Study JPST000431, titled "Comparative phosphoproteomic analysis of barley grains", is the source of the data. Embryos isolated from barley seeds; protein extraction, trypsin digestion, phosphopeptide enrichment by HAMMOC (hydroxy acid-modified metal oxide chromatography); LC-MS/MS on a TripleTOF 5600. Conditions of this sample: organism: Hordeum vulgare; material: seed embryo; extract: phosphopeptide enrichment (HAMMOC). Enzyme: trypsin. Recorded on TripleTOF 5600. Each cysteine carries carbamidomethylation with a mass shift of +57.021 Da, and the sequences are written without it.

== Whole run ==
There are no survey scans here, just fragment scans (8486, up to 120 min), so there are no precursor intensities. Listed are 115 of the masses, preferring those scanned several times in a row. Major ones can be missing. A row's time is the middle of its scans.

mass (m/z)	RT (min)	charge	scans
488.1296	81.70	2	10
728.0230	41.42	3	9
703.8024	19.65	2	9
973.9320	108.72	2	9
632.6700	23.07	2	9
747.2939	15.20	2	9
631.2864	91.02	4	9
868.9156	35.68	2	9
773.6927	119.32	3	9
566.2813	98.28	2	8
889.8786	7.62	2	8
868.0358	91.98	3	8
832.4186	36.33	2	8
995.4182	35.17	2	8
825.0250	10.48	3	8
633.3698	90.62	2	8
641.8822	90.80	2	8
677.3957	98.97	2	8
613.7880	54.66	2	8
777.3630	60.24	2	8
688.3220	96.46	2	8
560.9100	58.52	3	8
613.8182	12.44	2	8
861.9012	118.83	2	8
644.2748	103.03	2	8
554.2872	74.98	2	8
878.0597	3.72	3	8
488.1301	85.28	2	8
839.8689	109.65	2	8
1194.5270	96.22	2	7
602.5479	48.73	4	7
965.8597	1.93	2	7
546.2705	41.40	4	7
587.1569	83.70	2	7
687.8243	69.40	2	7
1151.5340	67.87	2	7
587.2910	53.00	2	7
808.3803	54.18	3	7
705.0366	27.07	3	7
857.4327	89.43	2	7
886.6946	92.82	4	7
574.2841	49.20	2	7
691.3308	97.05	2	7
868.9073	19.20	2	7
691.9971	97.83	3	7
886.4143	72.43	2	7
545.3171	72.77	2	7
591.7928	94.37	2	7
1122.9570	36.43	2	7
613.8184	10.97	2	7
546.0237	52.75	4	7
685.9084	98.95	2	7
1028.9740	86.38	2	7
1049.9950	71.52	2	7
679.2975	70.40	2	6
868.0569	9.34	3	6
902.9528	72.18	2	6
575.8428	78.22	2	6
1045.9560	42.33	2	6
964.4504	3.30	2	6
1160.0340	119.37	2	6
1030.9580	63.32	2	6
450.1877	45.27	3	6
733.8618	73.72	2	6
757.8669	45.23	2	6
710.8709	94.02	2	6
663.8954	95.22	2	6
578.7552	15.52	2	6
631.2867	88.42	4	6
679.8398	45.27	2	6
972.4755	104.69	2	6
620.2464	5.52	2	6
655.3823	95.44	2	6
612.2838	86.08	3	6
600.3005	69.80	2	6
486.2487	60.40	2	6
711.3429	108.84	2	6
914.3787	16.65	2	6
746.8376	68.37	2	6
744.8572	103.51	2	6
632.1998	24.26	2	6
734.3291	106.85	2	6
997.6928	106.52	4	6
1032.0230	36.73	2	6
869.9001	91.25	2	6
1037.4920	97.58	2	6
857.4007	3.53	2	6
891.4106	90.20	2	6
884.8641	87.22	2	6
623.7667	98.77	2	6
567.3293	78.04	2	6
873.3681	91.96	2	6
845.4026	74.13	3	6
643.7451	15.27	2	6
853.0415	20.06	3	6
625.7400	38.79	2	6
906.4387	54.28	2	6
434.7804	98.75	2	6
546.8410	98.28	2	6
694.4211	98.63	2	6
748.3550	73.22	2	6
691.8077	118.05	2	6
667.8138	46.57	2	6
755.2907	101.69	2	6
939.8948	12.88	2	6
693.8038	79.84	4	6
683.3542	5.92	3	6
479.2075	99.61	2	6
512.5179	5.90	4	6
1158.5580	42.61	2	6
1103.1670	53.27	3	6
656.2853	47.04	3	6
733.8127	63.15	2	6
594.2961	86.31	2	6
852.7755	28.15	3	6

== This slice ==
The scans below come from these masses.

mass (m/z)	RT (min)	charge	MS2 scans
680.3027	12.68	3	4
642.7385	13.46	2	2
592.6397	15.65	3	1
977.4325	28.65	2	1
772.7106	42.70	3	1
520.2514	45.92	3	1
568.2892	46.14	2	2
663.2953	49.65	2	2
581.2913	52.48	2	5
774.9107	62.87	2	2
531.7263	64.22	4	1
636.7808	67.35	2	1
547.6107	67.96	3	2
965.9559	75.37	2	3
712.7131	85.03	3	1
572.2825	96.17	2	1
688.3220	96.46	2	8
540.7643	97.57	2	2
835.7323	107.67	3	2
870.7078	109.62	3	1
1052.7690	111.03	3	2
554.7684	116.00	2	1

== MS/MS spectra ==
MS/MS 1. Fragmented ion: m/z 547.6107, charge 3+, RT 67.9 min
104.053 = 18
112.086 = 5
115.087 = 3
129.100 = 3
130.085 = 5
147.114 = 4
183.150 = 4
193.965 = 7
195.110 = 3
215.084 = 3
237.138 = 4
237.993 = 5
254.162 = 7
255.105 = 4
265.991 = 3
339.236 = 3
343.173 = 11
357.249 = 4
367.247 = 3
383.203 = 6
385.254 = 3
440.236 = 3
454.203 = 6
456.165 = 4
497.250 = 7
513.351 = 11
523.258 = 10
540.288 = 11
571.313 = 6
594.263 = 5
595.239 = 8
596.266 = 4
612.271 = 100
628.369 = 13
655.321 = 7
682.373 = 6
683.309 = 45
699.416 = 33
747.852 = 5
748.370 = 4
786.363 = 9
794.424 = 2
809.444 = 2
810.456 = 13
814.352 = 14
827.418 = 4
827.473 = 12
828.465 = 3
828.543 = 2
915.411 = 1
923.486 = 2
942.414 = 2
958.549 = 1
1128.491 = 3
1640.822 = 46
Candidates:
1. RPEGGDAMQADRPIK (confidence 99%)
Fragment matches:
- imm M, 104.053
- imm R-NH3, 112.086
- y1-NH3, 130.085
- y1, 147.114
- b2-NH3, 237.138
- b2, 254.162
- ADR internal, 343.173
- y3, 357.249
- RPI internal, 367.247
- b3, 383.203
- b5, 497.250
- y4, 513.351
- b6-H2O, 594.263
- b6-NH3, 595.239
- b6, 612.271
- y5, 628.369
- b7, 683.309
- y6, 699.416
- b14++, 747.852
- y7-NH3, 810.456
- b8, 814.352
- y7, 827.473
- b9, 942.414
- b11, 1128.491
- parent, 1640.822

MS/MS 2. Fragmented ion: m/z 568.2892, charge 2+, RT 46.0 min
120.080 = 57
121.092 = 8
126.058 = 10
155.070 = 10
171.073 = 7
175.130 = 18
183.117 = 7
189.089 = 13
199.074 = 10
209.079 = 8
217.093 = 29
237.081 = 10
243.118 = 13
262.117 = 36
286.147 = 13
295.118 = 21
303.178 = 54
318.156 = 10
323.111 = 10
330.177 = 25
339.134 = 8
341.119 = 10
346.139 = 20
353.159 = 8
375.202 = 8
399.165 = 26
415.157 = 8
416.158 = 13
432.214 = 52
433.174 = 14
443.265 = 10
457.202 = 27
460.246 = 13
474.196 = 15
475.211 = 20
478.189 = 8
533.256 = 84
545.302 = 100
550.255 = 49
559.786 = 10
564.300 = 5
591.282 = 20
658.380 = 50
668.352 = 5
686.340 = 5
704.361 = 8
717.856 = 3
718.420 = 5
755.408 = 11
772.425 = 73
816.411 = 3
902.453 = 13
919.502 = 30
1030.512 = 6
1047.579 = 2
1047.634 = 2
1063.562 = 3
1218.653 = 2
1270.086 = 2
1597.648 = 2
Candidates:
1. DTFNLLEQR (confidence 99%)
Fragment matches:
- imm F, 120.080
- a2, 189.089
- b2-H2O, 199.074
- FN internal, 262.117
- y2-NH3, 286.147
- y2, 303.178
- b3-H2O, 346.139
- FNL internal, 375.202
- y3, 432.214
- y7++, 460.246
- b4, 478.189
- y4, 545.302
- parent-NH3++, 559.786
- b5, 591.282
- y5, 658.380
- b6-H2O, 686.340
- b6, 704.361
- y6-NH3, 755.408
- y6, 772.425
- y7-NH3, 902.453
- y7, 919.502

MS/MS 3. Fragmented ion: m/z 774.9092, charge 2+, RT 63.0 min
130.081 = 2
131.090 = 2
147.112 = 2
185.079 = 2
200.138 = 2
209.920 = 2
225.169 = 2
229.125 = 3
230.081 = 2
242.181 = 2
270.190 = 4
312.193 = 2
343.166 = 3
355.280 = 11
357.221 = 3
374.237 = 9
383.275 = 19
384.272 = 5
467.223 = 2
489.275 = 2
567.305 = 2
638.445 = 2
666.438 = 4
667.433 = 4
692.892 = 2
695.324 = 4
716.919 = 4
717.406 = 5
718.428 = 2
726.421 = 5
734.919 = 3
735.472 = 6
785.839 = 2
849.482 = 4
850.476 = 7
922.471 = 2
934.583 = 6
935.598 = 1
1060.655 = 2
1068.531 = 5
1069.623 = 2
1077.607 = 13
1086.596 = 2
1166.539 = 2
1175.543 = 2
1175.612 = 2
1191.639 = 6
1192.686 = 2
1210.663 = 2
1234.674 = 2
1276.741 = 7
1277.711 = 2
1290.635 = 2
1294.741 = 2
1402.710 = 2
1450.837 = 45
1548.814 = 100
Candidates:
1. RLIPSVS(+79.97)NIDNLK (confidence 90%)
2. RLIPS(+79.97)VSNIDNLK (confidence 10%)
The site of the modification is ambiguous.
Fragment matches (best match):
- y1, 147.112
- b2, 270.190
- a3, 355.280
- y3, 374.237
- b3, 383.275
- y4, 489.275
- b6, 666.438
- b8-H3PO4, 849.482
- b10-H3PO4, 1077.607
- y10, 1166.539
- b11-H3PO4, 1191.639
- y12-H3PO4, 1294.741
- b12, 1402.710
- parent, 1548.814

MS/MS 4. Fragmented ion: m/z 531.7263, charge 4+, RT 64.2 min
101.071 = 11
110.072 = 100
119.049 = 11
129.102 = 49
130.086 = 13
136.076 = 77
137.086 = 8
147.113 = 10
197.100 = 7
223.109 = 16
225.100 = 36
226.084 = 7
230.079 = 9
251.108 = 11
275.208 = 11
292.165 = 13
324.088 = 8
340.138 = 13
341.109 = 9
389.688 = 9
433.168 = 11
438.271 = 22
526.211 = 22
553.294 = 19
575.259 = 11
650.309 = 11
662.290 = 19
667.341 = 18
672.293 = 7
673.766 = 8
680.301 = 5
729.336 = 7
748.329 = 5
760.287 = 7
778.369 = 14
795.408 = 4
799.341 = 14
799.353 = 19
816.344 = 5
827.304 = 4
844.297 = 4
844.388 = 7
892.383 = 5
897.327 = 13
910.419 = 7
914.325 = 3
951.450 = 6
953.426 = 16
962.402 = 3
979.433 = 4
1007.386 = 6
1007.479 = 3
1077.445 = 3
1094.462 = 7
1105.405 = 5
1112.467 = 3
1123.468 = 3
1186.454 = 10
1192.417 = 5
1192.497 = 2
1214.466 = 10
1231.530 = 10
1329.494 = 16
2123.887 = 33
Candidates:
1. HSYGERS(+79.97)PGYDQNDYKK (confidence 90%)
Fragment matches:
- imm Q, 101.071
- imm H, 110.072
- y1-H2O, 129.102
- y1-NH3, 130.086
- imm Y, 136.076
- y1, 147.113
- b2, 225.100
- ND internal, 230.079
- y2, 275.208
- YK internal, 292.165
- y6-NH3++, 389.688
- y3, 438.271
- b9++, 526.211
- y4, 553.294
- y5-NH3, 650.309
- y5, 667.341
- b12-H3PO4++, 680.301
- y6-NH3, 778.369
- y6, 795.408
- b7-H3PO4, 799.353
- b7, 897.327
- y7, 910.419
- b9-H3PO4, 953.426
- b10, 1214.466
- b11-H3PO4, 1231.530
- b11, 1329.494
- parent, 2123.887

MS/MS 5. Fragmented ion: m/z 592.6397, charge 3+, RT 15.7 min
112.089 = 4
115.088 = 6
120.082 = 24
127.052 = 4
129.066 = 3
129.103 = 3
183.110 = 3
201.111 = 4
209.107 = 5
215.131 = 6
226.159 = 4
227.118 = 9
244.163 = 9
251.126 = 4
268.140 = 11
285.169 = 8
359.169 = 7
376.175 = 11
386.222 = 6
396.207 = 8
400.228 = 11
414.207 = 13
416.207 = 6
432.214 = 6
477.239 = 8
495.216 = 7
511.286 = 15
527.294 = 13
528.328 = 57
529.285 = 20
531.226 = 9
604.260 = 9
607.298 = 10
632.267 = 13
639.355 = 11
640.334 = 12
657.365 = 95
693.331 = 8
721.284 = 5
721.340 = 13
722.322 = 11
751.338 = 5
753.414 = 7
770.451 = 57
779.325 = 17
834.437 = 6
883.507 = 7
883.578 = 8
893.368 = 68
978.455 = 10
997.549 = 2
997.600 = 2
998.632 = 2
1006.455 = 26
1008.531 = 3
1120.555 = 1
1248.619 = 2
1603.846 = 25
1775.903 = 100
Candidates:
1. GDSRDTFNLLEQRPK (confidence 99%)
Fragment matches:
- imm F, 120.082
- y1-H2O, 129.103
- y2, 244.163
- EQR internal, 414.207
- b9-NH3++, 495.216
- LEQR internal, 527.294
- y4, 528.328
- b5, 531.226
- b6, 632.267
- y5-H2O, 639.355
- y5-NH3, 640.334
- y5, 657.365
- a7, 751.338
- y6-NH3, 753.414
- y6, 770.451
- b7, 779.325
- b8, 893.368
- a9, 978.455
- b9, 1006.455
- y13, 1603.846
- parent, 1775.903

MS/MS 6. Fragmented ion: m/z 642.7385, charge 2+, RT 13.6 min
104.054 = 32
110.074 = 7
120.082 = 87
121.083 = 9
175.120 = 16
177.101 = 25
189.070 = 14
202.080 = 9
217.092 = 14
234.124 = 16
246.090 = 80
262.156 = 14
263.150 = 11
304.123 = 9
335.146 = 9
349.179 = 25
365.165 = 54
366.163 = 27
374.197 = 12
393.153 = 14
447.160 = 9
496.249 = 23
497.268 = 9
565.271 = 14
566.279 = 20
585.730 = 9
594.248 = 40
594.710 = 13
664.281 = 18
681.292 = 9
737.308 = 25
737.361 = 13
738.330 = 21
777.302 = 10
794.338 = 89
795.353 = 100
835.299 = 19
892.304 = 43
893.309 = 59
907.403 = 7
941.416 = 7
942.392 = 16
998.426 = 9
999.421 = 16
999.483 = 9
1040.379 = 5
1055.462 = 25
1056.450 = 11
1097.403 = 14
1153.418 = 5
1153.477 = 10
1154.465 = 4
Candidates:
1. MGGFGGDS(+79.97)FSSR (confidence 98%)
Fragment matches:
- imm M, 104.054
- imm F, 120.082
- imm F isotope, 121.083
- y1, 175.120
- b2, 189.070
- b3, 246.090
- y2, 262.156
- y3, 349.179
- a4, 365.165
- b4, 393.153
- y4, 496.249
- y5-H3PO4, 565.271
- y7-H3PO4, 737.308
- y8-H3PO4, 794.338
- y7, 835.299
- y8, 892.304
- y9-H3PO4, 941.416
- y10-H3PO4, 998.426
- y11-H3PO4, 1055.462
- y11, 1153.418

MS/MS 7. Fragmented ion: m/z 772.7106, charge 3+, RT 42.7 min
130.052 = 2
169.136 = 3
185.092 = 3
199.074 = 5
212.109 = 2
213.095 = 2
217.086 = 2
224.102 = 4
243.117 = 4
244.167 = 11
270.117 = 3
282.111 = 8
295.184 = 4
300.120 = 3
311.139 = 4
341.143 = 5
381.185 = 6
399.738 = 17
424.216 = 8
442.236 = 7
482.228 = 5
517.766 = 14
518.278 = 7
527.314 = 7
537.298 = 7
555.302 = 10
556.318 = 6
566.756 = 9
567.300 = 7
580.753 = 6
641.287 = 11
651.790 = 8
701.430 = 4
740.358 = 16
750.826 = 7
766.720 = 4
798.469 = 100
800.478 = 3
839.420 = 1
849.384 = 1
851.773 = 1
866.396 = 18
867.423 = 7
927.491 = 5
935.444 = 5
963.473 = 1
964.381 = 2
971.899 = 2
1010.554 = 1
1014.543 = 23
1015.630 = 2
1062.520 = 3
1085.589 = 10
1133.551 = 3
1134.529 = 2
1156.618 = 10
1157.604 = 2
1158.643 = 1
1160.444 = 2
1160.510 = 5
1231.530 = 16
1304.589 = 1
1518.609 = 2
Candidates:
1. DPSVNQVGS(+79.97)PVAASEPSGSILPK (confidence 90%)
Fragment matches:
- a2, 185.092
- y2, 244.167
- b3-H2O, 282.111
- b3, 300.120
- y8++, 399.738
- b6, 641.287
- y7, 701.430
- b7, 740.358
- parent-H2O+++, 766.720
- y8, 798.469
- b9-H3PO4, 866.396
- b9, 964.381
- y10, 1014.543
- b11-H3PO4, 1062.520
- y11, 1085.589
- b12-H3PO4, 1133.551
- y12, 1156.618
- b11, 1160.510
- b12, 1231.530

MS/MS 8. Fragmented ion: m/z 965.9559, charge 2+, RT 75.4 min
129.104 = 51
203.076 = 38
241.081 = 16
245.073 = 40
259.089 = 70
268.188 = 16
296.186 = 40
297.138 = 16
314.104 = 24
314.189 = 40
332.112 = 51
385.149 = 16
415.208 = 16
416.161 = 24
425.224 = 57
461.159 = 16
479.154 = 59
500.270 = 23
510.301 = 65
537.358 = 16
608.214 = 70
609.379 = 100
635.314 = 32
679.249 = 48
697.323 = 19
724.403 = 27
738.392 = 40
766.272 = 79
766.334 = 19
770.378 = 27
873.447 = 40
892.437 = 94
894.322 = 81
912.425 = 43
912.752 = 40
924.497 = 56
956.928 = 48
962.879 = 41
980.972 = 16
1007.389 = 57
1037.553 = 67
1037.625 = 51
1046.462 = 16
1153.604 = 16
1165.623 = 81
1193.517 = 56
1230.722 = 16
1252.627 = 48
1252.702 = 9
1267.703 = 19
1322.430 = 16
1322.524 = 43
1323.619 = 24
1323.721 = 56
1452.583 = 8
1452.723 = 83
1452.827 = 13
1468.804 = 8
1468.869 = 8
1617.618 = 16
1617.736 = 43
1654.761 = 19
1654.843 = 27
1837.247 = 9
Candidates:
1. NAKPVVEWLQSAESDEE (confidence 99%)
Fragment matches:
- y2-H2O, 259.089
- ESD internal, 332.112
- y4-H2O, 461.159
- y4, 479.154
- b5, 510.301
- y5, 608.214
- b6, 609.379
- y6, 679.249
- PVVEWL internal, 724.403
- y7, 766.272
- b16++, 892.437
- y8, 894.322
- b8, 924.497
- b10, 1165.623
- y10, 1193.517
- y11, 1322.524
- b12, 1323.721
- b13, 1452.723
- y14, 1617.736

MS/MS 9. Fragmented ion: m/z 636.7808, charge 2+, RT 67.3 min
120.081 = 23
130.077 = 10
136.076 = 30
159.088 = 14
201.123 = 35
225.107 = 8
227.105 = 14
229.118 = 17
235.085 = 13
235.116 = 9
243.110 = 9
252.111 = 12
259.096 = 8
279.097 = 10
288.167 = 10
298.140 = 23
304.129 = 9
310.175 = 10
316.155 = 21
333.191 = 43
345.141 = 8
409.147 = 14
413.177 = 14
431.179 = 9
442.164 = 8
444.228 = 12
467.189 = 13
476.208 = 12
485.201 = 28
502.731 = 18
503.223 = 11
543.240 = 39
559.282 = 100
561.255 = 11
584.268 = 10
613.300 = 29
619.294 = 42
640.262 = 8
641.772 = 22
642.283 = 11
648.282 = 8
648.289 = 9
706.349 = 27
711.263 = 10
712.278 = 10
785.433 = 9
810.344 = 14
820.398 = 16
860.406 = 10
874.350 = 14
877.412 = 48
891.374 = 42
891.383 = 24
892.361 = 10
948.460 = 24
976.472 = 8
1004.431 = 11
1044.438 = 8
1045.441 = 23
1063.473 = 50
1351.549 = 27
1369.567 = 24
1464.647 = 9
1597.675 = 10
Candidates:
1. DLSFVGYT(+79.97)YK (confidence 80%)
2. DLSFVGY(+79.97)TYK (confidence 15%)
The site of the modification is ambiguous.
Fragment matches (best match):
- imm F, 120.081
- imm Y, 136.076
- a2, 201.123
- b2, 229.118
- b3-H2O, 298.140
- y2, 310.175
- b3, 316.155
- y5-H3PO4, 613.300
- y5, 711.263
- y6, 810.344
- y8, 1044.438
Further peaks fit a co-eluting peptide: NHSHATQDLYDSIDAGNFPEWK (4+, m/z 637.04): b2 252.111, y2 333.191, y4 559.282, b6 648.282, y5 706.349, y6 820.398, y7 877.412, y8 948.460, b12 1369.567, b14 1597.675

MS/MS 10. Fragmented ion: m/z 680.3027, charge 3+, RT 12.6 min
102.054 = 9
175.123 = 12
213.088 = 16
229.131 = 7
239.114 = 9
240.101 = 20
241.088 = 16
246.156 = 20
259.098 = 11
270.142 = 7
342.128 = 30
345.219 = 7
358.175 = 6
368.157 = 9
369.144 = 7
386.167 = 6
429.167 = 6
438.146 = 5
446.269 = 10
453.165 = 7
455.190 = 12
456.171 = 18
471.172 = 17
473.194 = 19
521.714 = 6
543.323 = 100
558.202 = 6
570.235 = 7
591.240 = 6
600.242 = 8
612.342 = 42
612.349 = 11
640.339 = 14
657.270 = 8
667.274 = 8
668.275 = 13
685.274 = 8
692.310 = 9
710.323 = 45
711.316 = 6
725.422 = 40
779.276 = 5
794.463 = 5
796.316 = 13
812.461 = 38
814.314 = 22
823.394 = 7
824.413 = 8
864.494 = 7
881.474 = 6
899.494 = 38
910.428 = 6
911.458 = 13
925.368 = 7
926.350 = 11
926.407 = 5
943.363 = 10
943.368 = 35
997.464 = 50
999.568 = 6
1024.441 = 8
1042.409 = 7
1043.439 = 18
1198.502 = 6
Candidates:
1. QQESPDEEVSSLS(+79.97)PTVAR (confidence 99%)
Fragment matches:
- imm E, 102.054
- a2, 229.131
- b2-H2O, 239.114
- b2-NH3, 240.101
- y2, 246.156
- PDE internal, 342.128
- y3, 345.219
- a3, 358.175
- b3-H2O, 368.157
- b3-NH3, 369.144
- b3, 386.167
- y4, 446.269
- b4-H2O, 455.190
- b4-NH3, 456.171
- PDEE internal, 471.172
- b4, 473.194
- y5, 543.323
- PDEEV internal, 570.235
- y6-H3PO4, 612.349
- PDEEVS internal, 657.270
- b6-H2O, 667.274
- b6, 685.274
- y6-H2O, 692.310
- y6, 710.323
- y7-H3PO4, 725.422
- b7-H2O, 796.316
- y8-H3PO4, 812.461
- b7, 814.314
- y7, 823.394
- y9-H3PO4, 899.494
- y8, 910.428
- b8-H2O, 925.368
- b8-NH3, 926.350
- b8, 943.363
- y9, 997.464
- b9-H2O, 1024.441
- b9, 1042.409
- b11-H2O, 1198.502

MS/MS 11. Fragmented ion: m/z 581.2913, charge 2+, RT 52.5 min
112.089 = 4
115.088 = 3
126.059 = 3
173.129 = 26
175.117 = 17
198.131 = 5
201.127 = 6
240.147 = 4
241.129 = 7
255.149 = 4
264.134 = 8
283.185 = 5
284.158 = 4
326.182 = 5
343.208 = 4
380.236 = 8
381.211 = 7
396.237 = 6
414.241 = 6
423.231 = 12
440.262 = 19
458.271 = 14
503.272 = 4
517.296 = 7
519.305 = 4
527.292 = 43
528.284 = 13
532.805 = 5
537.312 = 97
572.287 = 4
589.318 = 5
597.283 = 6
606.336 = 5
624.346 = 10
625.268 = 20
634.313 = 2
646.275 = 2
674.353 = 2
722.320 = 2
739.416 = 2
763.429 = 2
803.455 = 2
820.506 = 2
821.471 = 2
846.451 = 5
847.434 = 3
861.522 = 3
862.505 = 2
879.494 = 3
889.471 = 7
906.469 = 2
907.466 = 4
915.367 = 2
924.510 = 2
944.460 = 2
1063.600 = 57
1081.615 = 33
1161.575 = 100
Candidates:
1. SITRS(+79.97)PPPAR (confidence 99%)
Fragment matches:
- a2, 173.129
- y1, 175.117
- b3-H2O, 284.158
- y3-NH3, 326.182
- y3, 343.208
- y4-NH3, 423.231
- y4, 440.262
- b4, 458.271
- b5-H3PO4, 527.292
- y5, 537.312
- parent-H2O++, 572.287
- y6-H3PO4, 606.336
- b6-H3PO4, 624.346
- b5, 625.268
- b6, 722.320
- parent, 1161.575

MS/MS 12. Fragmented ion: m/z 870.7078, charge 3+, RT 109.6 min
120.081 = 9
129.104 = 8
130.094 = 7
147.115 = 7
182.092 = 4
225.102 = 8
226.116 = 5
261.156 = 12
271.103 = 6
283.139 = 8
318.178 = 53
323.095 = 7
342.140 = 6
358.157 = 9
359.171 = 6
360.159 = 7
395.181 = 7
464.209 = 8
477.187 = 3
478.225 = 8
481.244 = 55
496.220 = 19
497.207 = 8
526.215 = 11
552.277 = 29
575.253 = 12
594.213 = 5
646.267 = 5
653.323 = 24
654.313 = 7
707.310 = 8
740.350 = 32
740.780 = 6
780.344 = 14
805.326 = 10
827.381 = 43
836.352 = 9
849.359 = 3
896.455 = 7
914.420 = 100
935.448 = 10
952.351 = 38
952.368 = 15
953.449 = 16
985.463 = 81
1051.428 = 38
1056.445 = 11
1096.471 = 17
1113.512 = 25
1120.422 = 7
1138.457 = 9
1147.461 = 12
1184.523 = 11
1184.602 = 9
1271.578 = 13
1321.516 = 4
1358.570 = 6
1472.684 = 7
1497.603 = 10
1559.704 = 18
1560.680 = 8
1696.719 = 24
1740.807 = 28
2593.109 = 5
Candidates:
1. HSTST(+79.97)PNFVSGGSSAQASSSTAYGNK (confidence 50%)
2. HSTS(+79.97)TPNFVSGGSSAQASSSTAYGNK (confidence 30%)
3. HST(+79.97)STPNFVSGGSSAQASSSTAYGNK (confidence 10%)
4. HS(+79.97)TSTPNFVSGGSSAQASSSTAYGNK (confidence 5%)
The site of the modification is ambiguous.
Fragment matches (best match):
- imm F, 120.081
- y1, 147.115
- b2, 225.102
- y2, 261.156
- y3, 318.178
- PNF internal, 359.171
- y4-NH3, 464.209
- y4, 481.244
- b5-H3PO4, 496.220
- b9++, 526.215
- y5, 552.277
- y6, 653.323
- b7-H3PO4, 707.310
- y7, 740.350
- b15-NH3++, 740.780
- y17++, 780.344
- y8, 827.381
- y9, 914.420
- b8, 952.351
- b9-H3PO4, 953.449
- y10, 985.463
- b9, 1051.428
- b22-H2O++, 1056.445
- y11-NH3, 1096.471
- y11, 1113.512
- b10, 1138.457
- y24-H2O++, 1184.523
- y13, 1271.578
- b13-H2O, 1321.516
- y16, 1472.684
- b15, 1497.603
- y17, 1559.704
- b17, 1696.719

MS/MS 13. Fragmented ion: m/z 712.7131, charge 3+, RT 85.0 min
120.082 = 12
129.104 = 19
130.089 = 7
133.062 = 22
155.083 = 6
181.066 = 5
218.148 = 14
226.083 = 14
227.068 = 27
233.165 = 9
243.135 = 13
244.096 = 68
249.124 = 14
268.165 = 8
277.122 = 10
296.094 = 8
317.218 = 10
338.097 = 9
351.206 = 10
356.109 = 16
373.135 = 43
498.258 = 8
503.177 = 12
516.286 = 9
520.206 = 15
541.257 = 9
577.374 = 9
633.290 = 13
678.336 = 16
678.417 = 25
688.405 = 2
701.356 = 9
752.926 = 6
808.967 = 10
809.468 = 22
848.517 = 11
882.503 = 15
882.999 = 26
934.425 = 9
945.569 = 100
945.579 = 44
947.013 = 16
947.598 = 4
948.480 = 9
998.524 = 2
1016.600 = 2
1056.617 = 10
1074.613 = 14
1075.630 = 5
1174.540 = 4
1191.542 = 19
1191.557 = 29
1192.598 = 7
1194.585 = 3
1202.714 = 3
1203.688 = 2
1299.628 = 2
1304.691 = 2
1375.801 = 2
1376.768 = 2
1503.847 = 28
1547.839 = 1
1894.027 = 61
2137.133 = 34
Candidates:
1. DQEFIEATKEPGITFLVAK (confidence 99%)
Fragment matches:
- imm F, 120.082
- y1-H2O, 129.104
- y1-NH3, 130.089
- PG internal, 155.083
- y2, 218.148
- b2-H2O, 226.083
- b2-NH3, 227.068
- IE internal, 243.135
- b2, 244.096
- TF internal, 249.124
- PGI internal, 268.165
- y3, 317.218
- b3-NH3, 356.109
- b3, 373.135
- b4-NH3, 503.177
- PGITF internal, 516.286
- b4, 520.206
- y5, 577.374
- b5, 633.290
- y6, 678.417
- y15++, 808.967
- y8, 848.517
- y16++, 882.503
- y16++ isotope, 882.999
- b8, 934.425
- y9, 945.579
- y17++, 947.013
- y10-H2O, 1056.617
- y10, 1074.613
- b10-NH3, 1174.540
- b10, 1191.557
- y11, 1202.714
- y14, 1503.847

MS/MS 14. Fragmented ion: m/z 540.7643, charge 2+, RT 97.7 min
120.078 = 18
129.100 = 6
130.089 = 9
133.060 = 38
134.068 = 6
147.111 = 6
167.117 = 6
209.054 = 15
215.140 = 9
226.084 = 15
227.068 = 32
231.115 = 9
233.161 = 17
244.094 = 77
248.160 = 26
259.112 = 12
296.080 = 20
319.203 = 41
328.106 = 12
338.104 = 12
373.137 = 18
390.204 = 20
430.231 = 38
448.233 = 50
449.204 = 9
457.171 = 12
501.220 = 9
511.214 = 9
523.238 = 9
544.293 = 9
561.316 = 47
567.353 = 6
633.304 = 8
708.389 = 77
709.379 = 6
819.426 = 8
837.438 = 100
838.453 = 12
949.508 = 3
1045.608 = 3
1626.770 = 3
Compared with scan 13, the neutral mass is about 1055.60 Da lighter. Recurring here: scan 13's b2 and b3. Moved by the same mass: that scan's y11 to 147.111 (y1 here), y14 to 448.233 (y4 here).
Candidates:
1. DQEFIEATK (confidence 99%)
Fragment matches:
- imm F, 120.078
- y1-NH3, 130.089
- y1, 147.111
- b2-H2O, 226.084
- b2-NH3, 227.068
- b2, 244.094
- y2, 248.160
- y3, 319.203
- b3, 373.137
- EFI internal, 390.204
- y4-H2O, 430.231
- y4, 448.233
- y5-NH3, 544.293
- y5, 561.316
- y6, 708.389
- y7-H2O, 819.426
- y7, 837.438

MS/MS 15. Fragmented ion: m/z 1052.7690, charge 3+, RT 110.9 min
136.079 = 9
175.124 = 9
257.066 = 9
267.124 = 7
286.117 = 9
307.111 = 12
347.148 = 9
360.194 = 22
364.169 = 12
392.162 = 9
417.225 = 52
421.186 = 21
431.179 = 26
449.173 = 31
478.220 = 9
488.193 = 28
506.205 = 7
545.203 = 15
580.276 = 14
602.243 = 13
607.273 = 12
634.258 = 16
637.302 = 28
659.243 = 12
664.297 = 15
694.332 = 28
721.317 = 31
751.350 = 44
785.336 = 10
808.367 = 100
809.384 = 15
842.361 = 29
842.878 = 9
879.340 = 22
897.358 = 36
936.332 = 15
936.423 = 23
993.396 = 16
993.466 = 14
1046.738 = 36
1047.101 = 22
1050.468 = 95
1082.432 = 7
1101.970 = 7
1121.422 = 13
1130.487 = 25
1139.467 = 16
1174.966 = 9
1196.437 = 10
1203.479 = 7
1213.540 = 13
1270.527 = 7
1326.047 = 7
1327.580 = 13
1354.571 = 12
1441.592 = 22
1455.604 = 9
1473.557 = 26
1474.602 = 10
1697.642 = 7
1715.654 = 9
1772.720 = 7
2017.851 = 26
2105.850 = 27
Candidates:
1. GGGGGYGGGGGYGGQGGGYGGQGGGGYGGQGGGGYGGQR (confidence 99%)
Fragment matches:
- b5, 286.117
- y3, 360.194
- y4, 417.225
- a6, 421.186
- b6, 449.173
- b7-H2O, 488.193
- b7, 506.205
- b8-H2O, 545.203
- y5, 580.276
- b9-H2O, 602.243
- y13++, 607.273
- y6, 637.302
- b10-H2O, 659.243
- y15++, 664.297
- y7, 694.332
- y17++, 721.317
- y8, 751.350
- y18++, 785.336
- y9, 808.367
- y20++, 842.361
- b12-H2O, 879.340
- b12, 897.358
- y10, 936.423
- b14-H2O, 993.396
- y11, 993.466
- parent-NH3+++, 1047.101
- y12, 1050.468
- y26++, 1101.970
- b15-H2O, 1121.422
- y27++, 1130.487
- b15, 1139.467
- y28-NH3++, 1203.479
- y13, 1213.540
- y32++, 1326.047
- y15, 1327.580
- y33++, 1354.571
- y17, 1441.592
- b19, 1473.557
- b22-H2O, 1697.642
- b22, 1715.654
- b23, 1772.720
- y24, 2017.851

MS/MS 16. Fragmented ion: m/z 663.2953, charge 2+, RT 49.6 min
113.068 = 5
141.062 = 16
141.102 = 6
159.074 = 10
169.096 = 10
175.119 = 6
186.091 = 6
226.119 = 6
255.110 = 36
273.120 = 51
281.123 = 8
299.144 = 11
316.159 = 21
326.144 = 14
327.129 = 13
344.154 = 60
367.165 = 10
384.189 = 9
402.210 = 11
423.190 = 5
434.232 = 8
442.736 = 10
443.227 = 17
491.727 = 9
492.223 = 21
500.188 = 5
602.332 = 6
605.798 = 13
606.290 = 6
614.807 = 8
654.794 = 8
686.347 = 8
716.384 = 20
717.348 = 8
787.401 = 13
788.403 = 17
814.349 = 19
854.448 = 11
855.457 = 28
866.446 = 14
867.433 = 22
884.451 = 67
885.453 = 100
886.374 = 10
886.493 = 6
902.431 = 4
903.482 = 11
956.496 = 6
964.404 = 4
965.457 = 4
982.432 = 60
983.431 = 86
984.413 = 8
Candidates:
1. GTNAPAGGTVASS(+79.97)R (confidence 60%)
2. GTNAPAGGTVAS(+79.97)SR (confidence 35%)
The site of the modification is ambiguous.
Fragment matches (best match):
- AP-CO internal, 141.102
- b2, 159.074
- AP internal, 169.096
- y1, 175.119
- PAG internal, 226.119
- b3-H2O, 255.110
- b3, 273.120
- a4, 316.159
- b4-H2O, 326.144
- b4-NH3, 327.129
- b4, 344.154
- TNAP internal, 384.189
- y4-H3PO4, 402.210
- y10-H3PO4++, 442.736
- y10++, 491.727
- y4, 500.188
- y6-H3PO4, 602.332
- parent-NH3++, 654.794
- y9-H3PO4, 787.401
- y8, 814.349
- y10-H3PO4, 884.451
- y10, 982.432

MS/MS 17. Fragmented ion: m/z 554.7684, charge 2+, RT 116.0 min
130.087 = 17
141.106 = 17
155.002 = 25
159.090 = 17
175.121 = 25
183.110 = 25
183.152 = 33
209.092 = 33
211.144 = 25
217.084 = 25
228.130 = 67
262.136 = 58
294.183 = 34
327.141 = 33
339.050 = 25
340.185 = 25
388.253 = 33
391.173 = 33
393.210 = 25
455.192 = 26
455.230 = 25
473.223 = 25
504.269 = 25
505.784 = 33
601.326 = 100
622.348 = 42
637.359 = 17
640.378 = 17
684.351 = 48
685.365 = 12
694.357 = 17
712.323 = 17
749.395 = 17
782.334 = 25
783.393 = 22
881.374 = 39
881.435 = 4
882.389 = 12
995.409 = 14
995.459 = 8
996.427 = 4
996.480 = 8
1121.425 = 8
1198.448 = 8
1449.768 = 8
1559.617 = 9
Candidates:
1. INVT(+79.97)PLEDK (confidence 95%)
Fragment matches:
- y1-NH3, 130.087
- b2, 228.130
- y2, 262.136
- PLE internal, 340.185
- y4, 504.269
- parent-H3PO4++, 505.784
- y5, 601.326
- y6-H3PO4, 684.351
- y6, 782.334
- y8, 995.459

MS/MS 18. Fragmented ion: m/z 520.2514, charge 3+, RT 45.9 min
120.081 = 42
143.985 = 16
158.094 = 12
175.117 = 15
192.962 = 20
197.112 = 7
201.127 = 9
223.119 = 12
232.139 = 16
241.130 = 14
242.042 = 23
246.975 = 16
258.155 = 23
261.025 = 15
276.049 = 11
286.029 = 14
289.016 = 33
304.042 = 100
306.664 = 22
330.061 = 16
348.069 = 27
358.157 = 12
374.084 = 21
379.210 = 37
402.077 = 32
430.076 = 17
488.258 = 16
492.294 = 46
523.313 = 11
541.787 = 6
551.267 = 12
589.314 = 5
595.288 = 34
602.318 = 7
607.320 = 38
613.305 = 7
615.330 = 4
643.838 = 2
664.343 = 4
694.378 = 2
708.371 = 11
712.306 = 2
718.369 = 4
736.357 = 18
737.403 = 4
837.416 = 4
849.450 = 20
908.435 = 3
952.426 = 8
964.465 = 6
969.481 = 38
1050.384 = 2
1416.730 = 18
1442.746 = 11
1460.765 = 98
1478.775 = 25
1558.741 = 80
Candidates:
1. TRT(+79.97)RDLEDLFGR (confidence 95%)
2. T(+79.97)RTRDLEDLFGR (confidence 5%)
The site of the modification is ambiguous.
Fragment matches (best match):
- imm F, 120.081
- y1-NH3, 158.094
- y1, 175.117
- y2, 232.139
- b2-NH3, 241.130
- b2, 258.155
- b5-H3PO4++, 306.664
- DLE internal, 358.157
- y3, 379.210
- y4, 492.294
- b9-H3PO4++, 541.787
- y5-H2O, 589.314
- y10-H3PO4++, 602.318
- y5, 607.320
- b11-H3PO4++, 643.838
- y6, 736.357
- y7, 849.450
- b7, 952.426
- y8, 964.465
- b8-H3PO4, 969.481
- parent, 1558.741

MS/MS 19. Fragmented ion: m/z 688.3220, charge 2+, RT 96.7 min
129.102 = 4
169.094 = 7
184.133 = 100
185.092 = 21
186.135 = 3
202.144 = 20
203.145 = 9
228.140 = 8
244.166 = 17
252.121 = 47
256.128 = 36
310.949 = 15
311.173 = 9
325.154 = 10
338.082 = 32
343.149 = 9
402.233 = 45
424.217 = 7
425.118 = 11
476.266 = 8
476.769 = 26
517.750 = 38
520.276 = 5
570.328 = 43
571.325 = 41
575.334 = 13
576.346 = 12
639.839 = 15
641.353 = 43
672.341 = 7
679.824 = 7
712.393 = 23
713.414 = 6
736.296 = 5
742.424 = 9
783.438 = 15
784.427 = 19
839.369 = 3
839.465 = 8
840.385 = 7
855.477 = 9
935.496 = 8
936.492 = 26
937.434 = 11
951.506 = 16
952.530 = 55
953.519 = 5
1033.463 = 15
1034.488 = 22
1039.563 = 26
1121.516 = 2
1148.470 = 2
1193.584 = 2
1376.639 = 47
Candidates:
1. (+42.01)-AAAS(+79.97)PPPSPPHPK (confidence 90%)
Fragment matches:
- y1-H2O, 129.102
- b2, 185.092
- y2, 244.166
- b3, 256.128
- b4-H3PO4, 325.154
- b11-H3PO4++, 517.750
- y5, 575.334
- y9-H2O, 935.496
- y9-NH3, 936.492
- y9, 953.519

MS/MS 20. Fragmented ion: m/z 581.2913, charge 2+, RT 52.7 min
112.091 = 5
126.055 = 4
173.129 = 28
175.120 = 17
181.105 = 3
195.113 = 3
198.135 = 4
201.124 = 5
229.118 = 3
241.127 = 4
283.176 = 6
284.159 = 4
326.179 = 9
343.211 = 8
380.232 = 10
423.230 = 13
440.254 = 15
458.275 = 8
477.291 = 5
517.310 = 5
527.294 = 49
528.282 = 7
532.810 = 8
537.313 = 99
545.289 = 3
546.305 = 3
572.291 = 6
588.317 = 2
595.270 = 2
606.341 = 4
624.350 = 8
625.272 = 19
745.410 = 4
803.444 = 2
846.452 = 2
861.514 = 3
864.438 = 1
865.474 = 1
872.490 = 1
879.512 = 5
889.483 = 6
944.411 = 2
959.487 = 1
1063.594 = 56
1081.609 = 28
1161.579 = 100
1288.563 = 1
The same precursor as scan 11 and at about the same time. Recurring here: that scan's b4, b5, y1, y3 and y5.
Candidates:
1. SITRS(+79.97)PPPAR (confidence 99%)
Fragment matches:
- a2, 173.129
- y1, 175.120
- PP internal, 195.113
- b2, 201.124
- b3-H2O, 284.159
- y3-NH3, 326.179
- y3, 343.211
- y4-NH3, 423.230
- b4, 458.275
- b5-H3PO4, 527.294
- y5, 537.313
- parent-H2O++, 572.291
- y6-H3PO4, 606.341
- b6-H3PO4, 624.350
- b5, 625.272
- b9-H3PO4, 889.483
- parent, 1161.579

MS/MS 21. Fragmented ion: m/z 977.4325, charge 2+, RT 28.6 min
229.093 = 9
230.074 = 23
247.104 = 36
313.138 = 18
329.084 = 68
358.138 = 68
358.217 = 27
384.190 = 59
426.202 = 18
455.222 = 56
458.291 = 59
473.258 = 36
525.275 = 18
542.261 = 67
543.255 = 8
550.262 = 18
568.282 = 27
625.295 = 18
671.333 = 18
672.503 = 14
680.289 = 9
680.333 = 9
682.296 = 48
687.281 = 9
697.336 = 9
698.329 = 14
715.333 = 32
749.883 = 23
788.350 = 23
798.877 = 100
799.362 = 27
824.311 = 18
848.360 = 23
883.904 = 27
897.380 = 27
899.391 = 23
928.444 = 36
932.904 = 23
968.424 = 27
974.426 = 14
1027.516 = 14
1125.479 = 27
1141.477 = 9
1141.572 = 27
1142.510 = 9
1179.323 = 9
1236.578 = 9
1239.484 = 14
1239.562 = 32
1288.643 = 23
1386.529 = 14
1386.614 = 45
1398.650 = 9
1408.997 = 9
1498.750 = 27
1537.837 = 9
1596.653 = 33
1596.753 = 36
Candidates:
1. DGGQPLFNDEQQS(+79.97)PTLK (confidence 90%)
Fragment matches:
- b3, 230.074
- b4, 358.138
- y4, 458.291
- b6-H2O, 550.262
- b6, 568.282
- y5, 625.295
- b7-H2O, 697.336
- b7, 715.333
- y13-H3PO4++, 749.883
- y13++, 798.877
- parent-H3PO4++, 928.444
- parent-H2O++, 968.424
- y9-H3PO4, 1027.516
- y9, 1125.479
- y11, 1386.614
- y13-H3PO4, 1498.750
- y13, 1596.753

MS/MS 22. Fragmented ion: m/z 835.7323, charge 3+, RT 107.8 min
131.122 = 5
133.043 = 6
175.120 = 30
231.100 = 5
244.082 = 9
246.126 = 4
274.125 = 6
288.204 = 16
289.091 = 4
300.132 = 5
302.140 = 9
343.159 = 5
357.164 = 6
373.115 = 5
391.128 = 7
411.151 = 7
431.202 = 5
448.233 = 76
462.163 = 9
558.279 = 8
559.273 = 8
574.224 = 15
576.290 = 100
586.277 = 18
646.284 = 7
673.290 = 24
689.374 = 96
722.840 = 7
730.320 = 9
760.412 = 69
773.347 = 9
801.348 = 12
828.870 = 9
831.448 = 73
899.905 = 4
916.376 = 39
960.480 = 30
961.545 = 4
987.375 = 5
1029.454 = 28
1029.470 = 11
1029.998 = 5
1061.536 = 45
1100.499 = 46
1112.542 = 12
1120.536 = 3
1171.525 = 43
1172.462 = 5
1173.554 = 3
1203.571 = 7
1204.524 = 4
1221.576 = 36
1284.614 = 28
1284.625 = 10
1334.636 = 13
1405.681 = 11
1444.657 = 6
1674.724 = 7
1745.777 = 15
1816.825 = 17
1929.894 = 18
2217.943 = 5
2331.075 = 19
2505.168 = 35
Candidates:
1. DTHGYVGADLAALCTEAALQCIR (confidence 99%)
Fragment matches:
- imm C(cam), 133.043
- y1, 175.120
- y2, 288.204
- VGAD internal, 343.159
- CTE-H2O internal, 373.115
- CTE internal, 391.128
- y3-NH3, 431.202
- y3, 448.233
- CTEA internal, 462.163
- y4-H2O, 558.279
- y4-NH3, 559.273
- b5, 574.224
- y4, 576.290
- b12++, 586.277
- b6, 673.290
- y5, 689.374
- b14++, 722.840
- b7, 730.320
- y6, 760.412
- b15++, 773.347
- b8, 801.348
- b16-H2O++, 828.870
- y7, 831.448
- b18-H2O++, 899.905
- b9, 916.376
- y8, 960.480
- b10, 1029.470
- y9, 1061.536
- b11, 1100.499
- b12, 1171.525
- y10-H2O, 1203.571
- y10-NH3, 1204.524
- y10, 1221.576
- b13, 1284.625
- y11, 1334.636
- y12, 1405.681
- b14, 1444.657
- b16, 1674.724
- b17, 1745.777
- b18, 1816.825
- b19, 1929.894
- b22, 2331.075
- parent, 2505.168

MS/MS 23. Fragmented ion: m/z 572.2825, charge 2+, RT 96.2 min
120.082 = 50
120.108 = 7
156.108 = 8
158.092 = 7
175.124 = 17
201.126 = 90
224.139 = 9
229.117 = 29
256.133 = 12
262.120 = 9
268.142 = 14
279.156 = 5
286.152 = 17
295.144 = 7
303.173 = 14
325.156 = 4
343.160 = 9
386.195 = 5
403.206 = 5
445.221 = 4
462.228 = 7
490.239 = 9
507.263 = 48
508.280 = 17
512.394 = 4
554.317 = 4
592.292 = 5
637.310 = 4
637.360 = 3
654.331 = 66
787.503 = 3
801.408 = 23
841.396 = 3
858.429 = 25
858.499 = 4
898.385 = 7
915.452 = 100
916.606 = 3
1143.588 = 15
Candidates:
1. DLGGFFGFQR (confidence 99%)
Fragment matches:
- imm F, 120.082
- y1-NH3, 158.092
- a2, 201.126
- b2, 229.117
- GGF internal, 262.120
- y2-NH3, 286.152
- FF internal, 295.144
- y2, 303.173
- b4-H2O, 325.156
- b4, 343.160
- b5, 490.239
- y4, 507.263
- b6, 637.310
- y5, 654.331
- y6, 801.408
- b8, 841.396
- y7, 858.429
- y8, 915.452

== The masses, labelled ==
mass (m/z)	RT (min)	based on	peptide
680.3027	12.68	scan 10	QQESPDEEVSSLS(+79.97)PTVAR
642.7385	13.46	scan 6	MGGFGGDS(+79.97)FSSR
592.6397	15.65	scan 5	GDSRDTFNLLEQRPK
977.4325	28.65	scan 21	DGGQPLFNDEQQS(+79.97)PTLK
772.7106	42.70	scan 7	DPSVNQVGS(+79.97)PVAASEPSGSILPK
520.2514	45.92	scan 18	TRT(+79.97)RDLEDLFGR (site uncertain)
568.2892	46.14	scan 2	DTFNLLEQR
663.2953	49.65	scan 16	GTNAPAGGTVASS(+79.97)R (site uncertain)
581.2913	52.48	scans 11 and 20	SITRS(+79.97)PPPAR
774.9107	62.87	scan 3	RLIPSVS(+79.97)NIDNLK (site uncertain)
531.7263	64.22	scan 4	HSYGERS(+79.97)PGYDQNDYKK
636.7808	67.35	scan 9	DLSFVGYT(+79.97)YK (site uncertain)
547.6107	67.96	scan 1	RPEGGDAMQADRPIK
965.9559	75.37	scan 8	NAKPVVEWLQSAESDEE
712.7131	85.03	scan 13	DQEFIEATKEPGITFLVAK
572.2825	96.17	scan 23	DLGGFFGFQR
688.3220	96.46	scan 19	(+42.01)-AAAS(+79.97)PPPSPPHPK
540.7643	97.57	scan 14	DQEFIEATK
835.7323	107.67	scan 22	DTHGYVGADLAALCTEAALQCIR
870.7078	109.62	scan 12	HSTST(+79.97)PNFVSGGSSAQASSSTAYGNK (site uncertain)
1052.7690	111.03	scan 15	GGGGGYGGGGGYGGQGGGYGGQGGGGYGGQGGGGYGGQR
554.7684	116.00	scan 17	INVT(+79.97)PLEDK